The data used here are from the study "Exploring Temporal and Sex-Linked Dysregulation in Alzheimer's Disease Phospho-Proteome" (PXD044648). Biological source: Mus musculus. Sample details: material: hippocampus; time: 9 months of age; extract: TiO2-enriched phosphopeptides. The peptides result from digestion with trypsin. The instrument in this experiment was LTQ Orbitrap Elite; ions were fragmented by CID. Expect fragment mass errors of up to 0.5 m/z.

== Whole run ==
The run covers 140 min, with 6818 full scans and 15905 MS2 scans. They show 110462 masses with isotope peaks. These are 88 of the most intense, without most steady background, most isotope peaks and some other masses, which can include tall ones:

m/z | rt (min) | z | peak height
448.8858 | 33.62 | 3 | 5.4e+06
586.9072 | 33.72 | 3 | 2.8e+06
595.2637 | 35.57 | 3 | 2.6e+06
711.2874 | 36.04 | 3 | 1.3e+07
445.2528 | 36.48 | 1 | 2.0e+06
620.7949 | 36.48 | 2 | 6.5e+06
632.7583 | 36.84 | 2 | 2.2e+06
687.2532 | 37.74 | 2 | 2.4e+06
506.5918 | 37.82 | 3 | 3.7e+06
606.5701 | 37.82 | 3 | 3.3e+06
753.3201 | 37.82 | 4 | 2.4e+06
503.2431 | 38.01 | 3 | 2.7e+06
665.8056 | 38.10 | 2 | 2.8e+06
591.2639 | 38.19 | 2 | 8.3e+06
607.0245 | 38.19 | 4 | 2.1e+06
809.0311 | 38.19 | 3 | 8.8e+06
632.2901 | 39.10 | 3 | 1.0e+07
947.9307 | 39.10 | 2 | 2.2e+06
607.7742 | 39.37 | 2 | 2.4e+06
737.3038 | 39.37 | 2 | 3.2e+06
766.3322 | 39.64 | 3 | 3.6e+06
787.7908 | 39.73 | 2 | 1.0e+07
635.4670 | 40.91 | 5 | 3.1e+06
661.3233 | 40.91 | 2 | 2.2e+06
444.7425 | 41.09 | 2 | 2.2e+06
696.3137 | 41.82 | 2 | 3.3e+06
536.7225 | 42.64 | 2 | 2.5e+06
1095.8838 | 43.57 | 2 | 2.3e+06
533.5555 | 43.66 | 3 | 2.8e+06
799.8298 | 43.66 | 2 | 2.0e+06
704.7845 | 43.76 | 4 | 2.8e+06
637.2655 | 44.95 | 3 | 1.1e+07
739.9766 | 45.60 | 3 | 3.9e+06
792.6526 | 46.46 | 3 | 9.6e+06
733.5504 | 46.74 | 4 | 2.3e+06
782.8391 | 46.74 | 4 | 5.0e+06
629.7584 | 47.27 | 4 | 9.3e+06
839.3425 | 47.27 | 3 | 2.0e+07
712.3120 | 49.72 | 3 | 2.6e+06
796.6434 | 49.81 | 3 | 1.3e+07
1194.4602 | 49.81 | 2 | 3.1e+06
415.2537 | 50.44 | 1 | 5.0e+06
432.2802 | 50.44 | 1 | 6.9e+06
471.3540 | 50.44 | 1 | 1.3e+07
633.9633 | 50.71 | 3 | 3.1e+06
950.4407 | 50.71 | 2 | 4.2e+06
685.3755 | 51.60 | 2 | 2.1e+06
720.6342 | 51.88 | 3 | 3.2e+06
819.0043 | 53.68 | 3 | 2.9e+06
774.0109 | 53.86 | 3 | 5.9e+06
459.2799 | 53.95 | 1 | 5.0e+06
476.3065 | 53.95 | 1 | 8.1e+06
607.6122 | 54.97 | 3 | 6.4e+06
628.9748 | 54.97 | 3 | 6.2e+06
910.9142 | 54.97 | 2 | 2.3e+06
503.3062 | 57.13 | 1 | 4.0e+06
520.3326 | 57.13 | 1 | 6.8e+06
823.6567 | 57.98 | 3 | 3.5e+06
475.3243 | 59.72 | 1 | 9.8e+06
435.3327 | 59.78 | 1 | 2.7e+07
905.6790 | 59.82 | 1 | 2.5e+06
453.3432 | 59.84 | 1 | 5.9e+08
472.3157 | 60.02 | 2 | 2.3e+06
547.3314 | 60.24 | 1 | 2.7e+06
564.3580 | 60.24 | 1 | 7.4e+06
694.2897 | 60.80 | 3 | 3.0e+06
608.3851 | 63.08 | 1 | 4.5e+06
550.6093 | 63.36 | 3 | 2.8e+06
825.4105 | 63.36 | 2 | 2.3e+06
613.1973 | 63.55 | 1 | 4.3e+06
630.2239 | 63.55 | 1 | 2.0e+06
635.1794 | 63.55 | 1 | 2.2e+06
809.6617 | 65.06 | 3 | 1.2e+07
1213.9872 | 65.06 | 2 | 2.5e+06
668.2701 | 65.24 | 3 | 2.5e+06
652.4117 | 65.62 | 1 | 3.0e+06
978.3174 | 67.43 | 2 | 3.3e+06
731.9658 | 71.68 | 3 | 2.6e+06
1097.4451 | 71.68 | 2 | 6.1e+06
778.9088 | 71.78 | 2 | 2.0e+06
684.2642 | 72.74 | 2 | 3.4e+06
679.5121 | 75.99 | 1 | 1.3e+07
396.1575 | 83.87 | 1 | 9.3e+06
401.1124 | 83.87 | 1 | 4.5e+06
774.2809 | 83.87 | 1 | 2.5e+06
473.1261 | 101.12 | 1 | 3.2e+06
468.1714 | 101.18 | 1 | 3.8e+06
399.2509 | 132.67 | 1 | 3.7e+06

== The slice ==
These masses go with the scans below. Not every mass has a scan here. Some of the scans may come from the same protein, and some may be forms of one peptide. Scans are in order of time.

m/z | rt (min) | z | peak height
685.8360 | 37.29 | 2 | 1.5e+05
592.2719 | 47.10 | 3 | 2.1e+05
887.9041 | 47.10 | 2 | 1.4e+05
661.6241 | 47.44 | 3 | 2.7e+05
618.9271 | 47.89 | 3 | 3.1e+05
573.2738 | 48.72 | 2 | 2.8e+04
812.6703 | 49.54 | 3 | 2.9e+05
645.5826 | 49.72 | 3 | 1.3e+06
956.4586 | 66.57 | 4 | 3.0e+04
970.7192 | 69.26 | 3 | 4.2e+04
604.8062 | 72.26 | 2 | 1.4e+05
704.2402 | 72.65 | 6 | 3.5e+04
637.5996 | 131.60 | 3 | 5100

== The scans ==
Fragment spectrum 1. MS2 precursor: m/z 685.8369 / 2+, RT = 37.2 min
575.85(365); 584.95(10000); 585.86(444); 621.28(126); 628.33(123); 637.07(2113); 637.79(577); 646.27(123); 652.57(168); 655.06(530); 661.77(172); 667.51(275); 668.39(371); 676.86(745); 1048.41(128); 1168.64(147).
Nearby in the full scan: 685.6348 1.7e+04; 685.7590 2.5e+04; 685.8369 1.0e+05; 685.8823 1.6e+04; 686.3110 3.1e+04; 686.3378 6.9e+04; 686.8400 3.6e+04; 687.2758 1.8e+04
Interpretation: unassigned

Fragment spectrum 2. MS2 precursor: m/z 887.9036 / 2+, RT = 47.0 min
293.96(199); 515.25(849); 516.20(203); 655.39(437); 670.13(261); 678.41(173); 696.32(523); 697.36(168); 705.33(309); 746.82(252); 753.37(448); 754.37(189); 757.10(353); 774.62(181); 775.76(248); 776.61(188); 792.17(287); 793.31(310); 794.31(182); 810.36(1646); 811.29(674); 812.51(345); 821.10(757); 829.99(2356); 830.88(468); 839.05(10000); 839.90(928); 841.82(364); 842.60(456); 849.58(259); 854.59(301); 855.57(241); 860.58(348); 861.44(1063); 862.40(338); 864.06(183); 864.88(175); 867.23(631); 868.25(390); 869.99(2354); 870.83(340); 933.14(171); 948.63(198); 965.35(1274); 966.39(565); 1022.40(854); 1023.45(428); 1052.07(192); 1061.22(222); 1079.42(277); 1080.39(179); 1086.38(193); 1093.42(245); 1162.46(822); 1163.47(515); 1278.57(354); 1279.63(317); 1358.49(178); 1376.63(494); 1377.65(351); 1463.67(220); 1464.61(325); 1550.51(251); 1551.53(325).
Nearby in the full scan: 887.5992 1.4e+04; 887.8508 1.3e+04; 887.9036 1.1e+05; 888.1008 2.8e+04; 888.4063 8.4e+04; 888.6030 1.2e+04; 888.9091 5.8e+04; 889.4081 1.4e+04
Interpretation: SHSSPSLNPDAS[+79.9663]PVTAK
Est. probability: 0.98
From: PH and SEC7 domain-containing protein 3 (Psd3, Q2PFD7)
Peak assignments: 515.25 y5; 753.37 y7 +AS[+79.9663]; 965.35 y9 +PD; 1079.42 y10 +N; 1376.63 y13 +PSL; 1463.67 y14 +S; 775.76 y15++ +S; 696.32 b7; 810.36 b8 +N; 1022.40 b10 +PD; 1093.42 b11 +A; 655.39 y7-H3PO4; 1278.57 y13-H3PO4; 793.31 b8-NH3; 1162.46 b12-H3PO4; 839.05 prec-H3PO4++; 516.20 y5 isotope; 697.36 b7 isotope; 754.37 y7 isotope; 794.31 b8-NH3 isotope; 811.29 b8 isotope; 966.39 y9 isotope; 1023.45 b10 isotope; 1080.39 y10 isotope; 1163.47 b12-H3PO4 isotope; 1377.65 y13 isotope

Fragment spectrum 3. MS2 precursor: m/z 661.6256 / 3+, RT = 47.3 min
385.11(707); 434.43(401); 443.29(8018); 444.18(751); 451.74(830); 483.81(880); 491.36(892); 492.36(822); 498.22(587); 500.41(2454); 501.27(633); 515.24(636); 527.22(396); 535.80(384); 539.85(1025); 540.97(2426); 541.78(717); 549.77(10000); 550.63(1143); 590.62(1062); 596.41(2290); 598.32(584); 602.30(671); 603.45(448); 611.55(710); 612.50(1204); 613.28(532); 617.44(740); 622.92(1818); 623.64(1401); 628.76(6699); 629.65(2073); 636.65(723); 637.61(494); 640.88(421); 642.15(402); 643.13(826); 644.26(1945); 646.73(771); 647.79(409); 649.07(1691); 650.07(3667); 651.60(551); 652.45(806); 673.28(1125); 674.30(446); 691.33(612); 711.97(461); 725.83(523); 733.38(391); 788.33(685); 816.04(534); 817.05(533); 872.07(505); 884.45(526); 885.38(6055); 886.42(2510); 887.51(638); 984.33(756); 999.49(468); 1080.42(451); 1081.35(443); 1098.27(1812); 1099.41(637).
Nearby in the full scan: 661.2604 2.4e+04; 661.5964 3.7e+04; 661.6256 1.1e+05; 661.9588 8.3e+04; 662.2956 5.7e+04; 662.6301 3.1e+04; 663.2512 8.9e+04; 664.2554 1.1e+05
Interpretation: KSHS[+79.9663]S[+79.9663]PSLNPDASPVTAK
Est. probability: 0.40
Runners-up: KS[+79.9663]HSS[+79.9663]PSLNPDASPVTAK, 0.30; KSHSS[+79.9663]PS[+79.9663]LNPDASPVTAK, 0.10; KS[+79.9663]HS[+79.9663]SPSLNPDASPVTAK, 0.10
From: PH and SEC7 domain-containing protein 3 (Psd3, Q2PFD7)
Peak assignments for the first candidate: 515.24 y5; 602.30 y6 +S; 673.28 y7 +A; 788.33 y8 +D; 885.38 y9 +P; 443.29 y9++; 999.49 y10 +N; 500.41 y10++; 649.07 y13++ +PSL; 884.45 y16++ +HS[+79.9663]S[+79.9663]; 984.33 b8; 1098.27 b9 +N; 549.77 b9++; 598.32 b10++ +P; 691.33 b12++ +DA; 498.22 y5-NH3; 491.36 y10-H2O++; 642.15 b12-H3PO4++; 540.97 b9-H2O++ or b9-NH3++; 628.76 prec-H3PO4+++; 674.30 y7 isotope; 886.42 y9 isotope; 1099.41 b9 isotope

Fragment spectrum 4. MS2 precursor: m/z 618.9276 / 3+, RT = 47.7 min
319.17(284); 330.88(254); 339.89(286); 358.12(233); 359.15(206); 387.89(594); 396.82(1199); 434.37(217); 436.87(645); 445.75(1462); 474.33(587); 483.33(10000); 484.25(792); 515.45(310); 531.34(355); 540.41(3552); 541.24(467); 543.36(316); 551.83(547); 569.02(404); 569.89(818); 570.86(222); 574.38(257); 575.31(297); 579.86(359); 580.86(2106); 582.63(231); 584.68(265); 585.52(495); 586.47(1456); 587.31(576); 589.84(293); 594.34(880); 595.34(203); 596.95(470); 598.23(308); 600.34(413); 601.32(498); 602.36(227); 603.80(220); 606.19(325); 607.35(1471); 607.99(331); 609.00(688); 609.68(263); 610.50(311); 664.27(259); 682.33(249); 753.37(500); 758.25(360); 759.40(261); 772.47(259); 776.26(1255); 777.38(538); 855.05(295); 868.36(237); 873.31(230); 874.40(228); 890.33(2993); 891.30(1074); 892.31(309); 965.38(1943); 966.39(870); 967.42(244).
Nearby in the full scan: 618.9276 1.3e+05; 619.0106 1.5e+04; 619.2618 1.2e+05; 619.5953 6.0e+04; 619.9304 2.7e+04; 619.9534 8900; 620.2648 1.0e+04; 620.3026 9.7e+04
Against scan 2, this peptide measures about 79.97 Da heavier. Recurring here: that scan's y5, y7 and y9. Shifted by that mass: scan 2's b7 to 776.26, b8 to 890.33.
Interpretation: SHSS[+79.9663]PSLNPDAS[+79.9663]PVTAK
Est. probability: 0.55
Runners-up: S[+79.9663]HSSPSLNPDAS[+79.9663]PVTAK, 0.20; SHS[+79.9663]SPSLNPDAS[+79.9663]PVTAK, 0.10
From: PH and SEC7 domain-containing protein 3 (Psd3, Q2PFD7)
Peak assignments for the first candidate: 319.17 y3 +TAK; 515.45 y5 +PV; 682.33 y6 +S[+79.9663]; 753.37 y7 +A; 868.36 y8 +D; 965.38 y9 +P; 483.33 y9++; 540.41 y10++ +N; 776.26 b7; 890.33 b8 +N; 445.75 b8++; 396.82 b8-H3PO4++; 586.47 prec-H3PO4+++; 777.38 b7 isotope; 891.30 b8 isotope; 966.39 y9 isotope

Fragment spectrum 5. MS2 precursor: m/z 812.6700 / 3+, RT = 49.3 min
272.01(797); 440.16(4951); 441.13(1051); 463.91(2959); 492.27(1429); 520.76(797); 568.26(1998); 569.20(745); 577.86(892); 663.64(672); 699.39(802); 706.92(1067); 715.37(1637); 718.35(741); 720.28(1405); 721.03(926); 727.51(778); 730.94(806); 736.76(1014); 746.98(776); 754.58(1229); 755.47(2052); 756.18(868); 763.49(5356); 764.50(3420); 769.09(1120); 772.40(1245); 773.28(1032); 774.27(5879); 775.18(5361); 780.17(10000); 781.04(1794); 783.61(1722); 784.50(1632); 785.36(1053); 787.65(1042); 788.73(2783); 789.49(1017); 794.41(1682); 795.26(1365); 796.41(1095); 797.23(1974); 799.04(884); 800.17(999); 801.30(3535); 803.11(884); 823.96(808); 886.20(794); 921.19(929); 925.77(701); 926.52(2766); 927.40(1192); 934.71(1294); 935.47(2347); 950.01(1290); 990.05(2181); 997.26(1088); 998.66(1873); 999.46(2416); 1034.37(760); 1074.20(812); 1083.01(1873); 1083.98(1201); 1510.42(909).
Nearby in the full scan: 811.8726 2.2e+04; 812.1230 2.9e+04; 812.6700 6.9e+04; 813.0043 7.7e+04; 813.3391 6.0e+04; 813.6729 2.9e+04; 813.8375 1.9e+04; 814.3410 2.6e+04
Interpretation: [+42.0106]-ADGDSGS[+79.9663]ERGGGGGGGGGPGGFQPAPR
Est. probability: 0.50
Runners-up: [+42.0106]-ADGDS[+79.9663]GSERGGGGGGGGGPGGFQPAPR, 0.40
From: Transcriptional regulator protein Pur-beta (Purb, O35295)
Peak assignments for the first candidate: 272.01 y2 +PR; 440.16 y4 +PA; 568.26 y5 +Q; 715.37 y6 +F; 772.40 y7 +G; 926.52 y9 +PG; 463.91 y9++; 492.27 y10++ +G; 520.76 y11++ +G; 577.86 y13++ +GG; 663.64 y16++ +GGG; 720.28 y18++ +GG; 736.76 y25+++; 997.26 b9; 727.51 b17++; 1510.42 b18 +G; 756.18 b18++; 934.71 b22++; 1083.01 b25++ +QPA; 718.35 b17-H2O++; 706.92 b18-H3PO4++; 746.98 b18-H2O++; 823.96 b20-H2O++; 886.20 b22-H3PO4++; 950.01 b23-H3PO4++; 990.05 b23-H2O++; 1034.37 b25-H3PO4++; 755.47 b19-H3PO4++ or y7-NH3; 998.66 b24-H3PO4++ or b23++; 780.17 prec-H3PO4+++; 441.13 y4 isotope; 569.20 y5 isotope; 927.40 y9 isotope

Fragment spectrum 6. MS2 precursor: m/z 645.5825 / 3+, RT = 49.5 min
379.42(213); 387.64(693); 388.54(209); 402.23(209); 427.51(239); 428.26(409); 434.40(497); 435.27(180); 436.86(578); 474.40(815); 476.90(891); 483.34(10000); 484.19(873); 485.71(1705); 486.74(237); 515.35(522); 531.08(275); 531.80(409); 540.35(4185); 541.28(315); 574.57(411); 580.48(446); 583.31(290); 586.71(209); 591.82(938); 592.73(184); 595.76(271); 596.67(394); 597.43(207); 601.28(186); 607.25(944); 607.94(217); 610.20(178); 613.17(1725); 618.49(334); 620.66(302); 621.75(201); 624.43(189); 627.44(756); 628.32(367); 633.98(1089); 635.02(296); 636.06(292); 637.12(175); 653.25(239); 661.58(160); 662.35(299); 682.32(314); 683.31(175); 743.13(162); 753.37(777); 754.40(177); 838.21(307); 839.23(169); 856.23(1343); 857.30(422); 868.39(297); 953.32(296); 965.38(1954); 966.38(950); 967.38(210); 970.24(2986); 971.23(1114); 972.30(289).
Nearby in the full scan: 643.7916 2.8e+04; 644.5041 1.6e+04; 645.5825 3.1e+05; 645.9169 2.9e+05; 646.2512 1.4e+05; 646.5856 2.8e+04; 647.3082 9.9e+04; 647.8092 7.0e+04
Interpretation: S[+79.9663]HSS[+79.9663]PSLNPDAS[+79.9663]PVTAK
Est. probability: 0.40
Runners-up: SHS[+79.9663]S[+79.9663]PSLNPDAS[+79.9663]PVTAK, 0.20; S[+79.9663]HS[+79.9663]SPSLNPDAS[+79.9663]PVTAK, 0.20
From: PH and SEC7 domain-containing protein 3 (Psd3, Q2PFD7), if the peptide is right
Peak assignments for the first candidate: 515.35 y5; 682.32 y6 +S[+79.9663]; 753.37 y7 +A; 868.39 y8 +D; 965.38 y9 +P; 483.34 y9++; 540.35 y10++ +N; 743.13 b6; 856.23 b7 +L; 970.24 b8 +N; 591.82 b10++ +PD; 474.40 y9-H2O++; 838.21 b7-H2O; 436.86 b8-H3PO4++; 476.90 b8-H2O++; 613.17 prec-H3PO4+++; 683.31 y6 isotope; 754.40 y7 isotope; 839.23 b7-H2O isotope; 857.30 b7 isotope; 966.38 y9 isotope; 971.23 b8 isotope

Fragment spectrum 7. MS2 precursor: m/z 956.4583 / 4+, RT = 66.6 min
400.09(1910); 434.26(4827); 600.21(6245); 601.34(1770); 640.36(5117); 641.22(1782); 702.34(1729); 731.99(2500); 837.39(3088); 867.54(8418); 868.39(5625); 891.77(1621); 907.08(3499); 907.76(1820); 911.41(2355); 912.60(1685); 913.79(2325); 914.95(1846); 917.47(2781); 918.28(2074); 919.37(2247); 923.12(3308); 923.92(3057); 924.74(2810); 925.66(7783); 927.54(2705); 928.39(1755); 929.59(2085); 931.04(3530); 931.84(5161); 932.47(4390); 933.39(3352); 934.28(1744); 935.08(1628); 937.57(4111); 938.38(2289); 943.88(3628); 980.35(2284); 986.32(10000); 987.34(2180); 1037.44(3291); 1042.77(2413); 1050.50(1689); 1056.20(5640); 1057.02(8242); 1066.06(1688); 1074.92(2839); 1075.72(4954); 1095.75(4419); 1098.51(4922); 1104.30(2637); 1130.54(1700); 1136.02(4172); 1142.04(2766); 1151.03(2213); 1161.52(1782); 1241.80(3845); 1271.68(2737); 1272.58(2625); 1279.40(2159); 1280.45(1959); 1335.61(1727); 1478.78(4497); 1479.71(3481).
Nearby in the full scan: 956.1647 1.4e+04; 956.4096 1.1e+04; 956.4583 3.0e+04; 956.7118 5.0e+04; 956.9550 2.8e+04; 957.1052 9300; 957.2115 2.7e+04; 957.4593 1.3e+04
Interpretation: GEGVSQVGPGT[+79.9663]PPAPESPRKPIS[+79.9663]GVQGNDPGISLPQR
Est. probability: 0.70
Runners-up: GEGVSQVGPGT[+79.9663]PPAPES[+79.9663]PRKPISGVQGNDPGISLPQR, 0.20; GEGVS[+79.9663]QVGPGTPPAPESPRKPIS[+79.9663]GVQGNDPGISLPQR, 0.05
From: 182 kDa tankyrase-1-binding protein (Tnks1bp1, P58871)
Peak assignments for the first candidate: 400.09 y3 +PQR; 600.21 y5 +SL; 867.54 y8 +PGI; 434.26 y8++; 1098.51 y20++; 837.39 y23+++ +PES; 925.66 y26+++ +PPA; 1056.20 y30+++; 1271.68 b25++; 1335.61 b26++ +Q; 1104.30 b33+++; 923.12 y18-H3PO4++; 1241.80 y24-H3PO4++; 1037.44 y29+++ or b31+++; 1050.50 y19++ or y30-H2O+++; 1142.04 y21++ or b34+++; 601.34 y5 isotope

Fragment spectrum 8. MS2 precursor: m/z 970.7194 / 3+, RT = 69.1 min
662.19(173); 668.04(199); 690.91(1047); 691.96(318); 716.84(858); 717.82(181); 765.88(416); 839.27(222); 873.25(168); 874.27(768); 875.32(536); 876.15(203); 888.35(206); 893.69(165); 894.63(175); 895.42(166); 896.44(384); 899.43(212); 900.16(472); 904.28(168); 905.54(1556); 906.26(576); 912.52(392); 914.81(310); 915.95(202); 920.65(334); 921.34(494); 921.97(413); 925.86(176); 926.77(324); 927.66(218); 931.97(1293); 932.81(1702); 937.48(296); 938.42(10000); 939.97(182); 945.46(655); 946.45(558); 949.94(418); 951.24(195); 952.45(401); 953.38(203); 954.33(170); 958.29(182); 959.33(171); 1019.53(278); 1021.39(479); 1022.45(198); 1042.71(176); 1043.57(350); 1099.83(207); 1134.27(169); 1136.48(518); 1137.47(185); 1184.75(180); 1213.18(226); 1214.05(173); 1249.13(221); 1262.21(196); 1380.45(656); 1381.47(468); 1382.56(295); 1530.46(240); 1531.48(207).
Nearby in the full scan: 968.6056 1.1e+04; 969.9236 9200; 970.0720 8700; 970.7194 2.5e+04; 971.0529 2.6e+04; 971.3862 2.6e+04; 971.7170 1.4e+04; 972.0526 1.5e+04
Interpretation: MGQAGS[+79.9663]TIS[+79.9663]NSHAQPFDFPDDSQNAK
Est. probability: 0.35
Runners-up: MGQAGS[+79.9663]TISNS[+79.9663]HAQPFDFPDDSQNAK, 0.20; MGQAGS[+79.9663]T[+79.9663]ISNSHAQPFDFPDDSQNAK, 0.20; MGQAGST[+79.9663]IS[+79.9663]NSHAQPFDFPDDSQNAK, 0.10
From: Gap junction alpha-1 protein (Gja1, P23242), if the peptide is right
Peak assignments for the first candidate: 874.27 y8; 1021.39 y9 +F; 1136.48 y10 +D; 1380.45 y12 +PF; 690.91 y12++; 1530.46 b14; 945.46 b17++ +PFD; 1213.18 y22-H3PO4++; 716.84 b14-H3PO4++; 896.44 b17-H3PO4++; 938.42 prec-H3PO4+++; 875.32 y8 isotope; 1022.45 y9 isotope; 1137.47 y10 isotope; 1381.47 y12 isotope; 1531.48 b14 isotope

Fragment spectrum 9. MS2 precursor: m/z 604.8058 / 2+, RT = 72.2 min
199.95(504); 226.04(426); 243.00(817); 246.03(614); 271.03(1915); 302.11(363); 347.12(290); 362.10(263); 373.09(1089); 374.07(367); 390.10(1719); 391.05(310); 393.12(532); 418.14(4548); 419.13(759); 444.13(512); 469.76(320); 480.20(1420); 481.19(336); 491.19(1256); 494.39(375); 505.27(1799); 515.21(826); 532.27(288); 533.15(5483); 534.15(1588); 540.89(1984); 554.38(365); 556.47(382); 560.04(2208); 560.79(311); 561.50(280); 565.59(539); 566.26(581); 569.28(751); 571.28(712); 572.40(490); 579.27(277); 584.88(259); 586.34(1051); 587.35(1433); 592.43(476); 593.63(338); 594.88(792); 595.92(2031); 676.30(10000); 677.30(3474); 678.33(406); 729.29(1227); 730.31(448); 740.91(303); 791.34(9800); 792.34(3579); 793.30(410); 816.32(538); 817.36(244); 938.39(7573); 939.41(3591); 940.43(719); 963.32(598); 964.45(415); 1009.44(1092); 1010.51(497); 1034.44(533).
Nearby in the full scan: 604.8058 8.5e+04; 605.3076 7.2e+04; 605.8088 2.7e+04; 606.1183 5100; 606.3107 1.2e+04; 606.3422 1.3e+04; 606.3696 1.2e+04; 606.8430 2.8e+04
Interpretation: AGAAFDPVSFAR
Est. probability: 0.99
From: Synaptogyrin-3 (Syngr3, Q8R191)
Peak assignments: 246.03 y2 +AR; 393.12 y3 +F; 480.20 y4 +S; 579.27 y5 +V; 676.30 y6 +P; 791.34 y7 +D; 938.39 y8 +F; 469.76 y8++; 1009.44 y9 +A; 540.89 y10++ +A; 569.28 y11++ +G; 199.95 b3 +AGA; 271.03 b4 +A; 418.14 b5 +F; 533.15 b6 +D; 729.29 b8 +PV; 816.32 b9 +S; 963.32 b10 +F; 1034.44 b11 +A; 515.21 b6-H2O; 243.00 a4; 390.10 a5; 505.27 y9++ or a6; 595.92 prec-H2O++; 419.13 b5 isotope; 481.19 y4 isotope; 534.15 b6 isotope; 677.30 y6 isotope; 730.31 b8 isotope; 792.34 y7 isotope; 817.36 b9 isotope; 939.41 y8 isotope; 964.45 b10 isotope; 1010.51 y9 isotope

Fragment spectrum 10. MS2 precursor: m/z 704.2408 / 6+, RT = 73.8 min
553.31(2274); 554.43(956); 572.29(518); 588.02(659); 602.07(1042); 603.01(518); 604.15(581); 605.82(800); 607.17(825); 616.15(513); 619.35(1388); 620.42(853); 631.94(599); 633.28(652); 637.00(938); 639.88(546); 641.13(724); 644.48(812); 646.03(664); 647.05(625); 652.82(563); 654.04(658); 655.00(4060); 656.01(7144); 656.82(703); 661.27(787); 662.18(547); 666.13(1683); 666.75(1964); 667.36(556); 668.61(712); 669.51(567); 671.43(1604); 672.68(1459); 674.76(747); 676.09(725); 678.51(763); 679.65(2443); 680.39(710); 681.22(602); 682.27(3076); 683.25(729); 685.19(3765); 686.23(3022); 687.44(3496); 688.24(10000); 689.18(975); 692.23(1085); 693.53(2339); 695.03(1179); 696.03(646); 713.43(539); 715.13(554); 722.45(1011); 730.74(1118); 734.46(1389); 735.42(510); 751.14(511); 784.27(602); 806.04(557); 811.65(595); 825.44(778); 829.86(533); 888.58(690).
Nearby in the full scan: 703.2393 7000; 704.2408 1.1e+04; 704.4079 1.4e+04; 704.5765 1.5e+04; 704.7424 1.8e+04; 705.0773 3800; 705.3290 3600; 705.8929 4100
Interpretation: not identified

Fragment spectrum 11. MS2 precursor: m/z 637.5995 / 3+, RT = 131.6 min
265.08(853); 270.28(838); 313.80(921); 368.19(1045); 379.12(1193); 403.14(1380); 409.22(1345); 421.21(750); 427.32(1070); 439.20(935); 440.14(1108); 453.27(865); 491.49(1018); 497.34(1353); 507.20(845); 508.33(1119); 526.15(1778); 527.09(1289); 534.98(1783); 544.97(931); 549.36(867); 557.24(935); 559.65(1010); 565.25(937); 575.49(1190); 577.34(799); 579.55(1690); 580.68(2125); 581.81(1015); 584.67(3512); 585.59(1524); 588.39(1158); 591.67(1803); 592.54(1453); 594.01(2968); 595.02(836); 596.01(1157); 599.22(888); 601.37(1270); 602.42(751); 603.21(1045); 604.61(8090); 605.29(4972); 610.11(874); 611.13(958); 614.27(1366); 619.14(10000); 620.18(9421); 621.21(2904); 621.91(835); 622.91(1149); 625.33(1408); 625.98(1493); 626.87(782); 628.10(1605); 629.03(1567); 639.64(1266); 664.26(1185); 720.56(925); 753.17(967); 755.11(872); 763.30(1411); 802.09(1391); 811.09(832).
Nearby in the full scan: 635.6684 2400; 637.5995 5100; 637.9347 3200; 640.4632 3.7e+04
Interpretation: DC[+57.0215]SYGAVTS[+79.9663]PTSTLESR
Est. probability: 0.50
Runners-up: DC[+57.0215]SYGAVT[+79.9663]SPTSTLESR, 0.20; DC[+57.0215]SYGAVTSPTSTLES[+79.9663]R, 0.05
From: Protein TANC2 (Tanc2, A2A690), if the peptide is right
Peak assignments for the first candidate: 526.15 b4; 753.17 b7 +GAV

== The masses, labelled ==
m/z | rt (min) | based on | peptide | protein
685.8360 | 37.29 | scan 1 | unknown | -
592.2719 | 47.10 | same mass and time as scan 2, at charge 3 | SHSSPSLNPDAS[+79.9663]PVTAK | Psd3
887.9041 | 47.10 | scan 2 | SHSSPSLNPDAS[+79.9663]PVTAK | Psd3
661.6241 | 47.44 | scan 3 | KSHS[+79.9663]S[+79.9663]PSLNPDASPVTAK (site uncertain) | Psd3
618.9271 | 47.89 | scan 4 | SHSS[+79.9663]PSLNPDAS[+79.9663]PVTAK (site uncertain) | Psd3
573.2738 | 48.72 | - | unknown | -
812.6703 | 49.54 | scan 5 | [+42.0106]-ADGDSGS[+79.9663]ERGGGGGGGGGPGGFQPAPR (site uncertain) | Purb
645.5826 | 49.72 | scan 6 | S[+79.9663]HSS[+79.9663]PSLNPDAS[+79.9663]PVTAK (only a guess) | Psd3, if the peptide is right
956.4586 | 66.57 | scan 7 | GEGVSQVGPGT[+79.9663]PPAPESPRKPIS[+79.9663]GVQGNDPGISLPQR (site uncertain) | Tnks1bp1
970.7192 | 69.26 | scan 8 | MGQAGS[+79.9663]TIS[+79.9663]NSHAQPFDFPDDSQNAK (only a guess) | Gja1, if the peptide is right
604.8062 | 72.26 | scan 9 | AGAAFDPVSFAR | Syngr3
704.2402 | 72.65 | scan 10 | unknown | -
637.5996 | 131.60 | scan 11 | DC[+57.0215]SYGAVTS[+79.9663]PTSTLESR (uncertain) | Tanc2, if the peptide is right

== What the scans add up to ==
- Scans 2, 3 and 4: 2 peptides of PH and SEC7 domain-containing protein 3 (Psd3, Q2PFD7). These scans cover residues 997-1014 of its 1037 residues. Scan 6 may belong here too.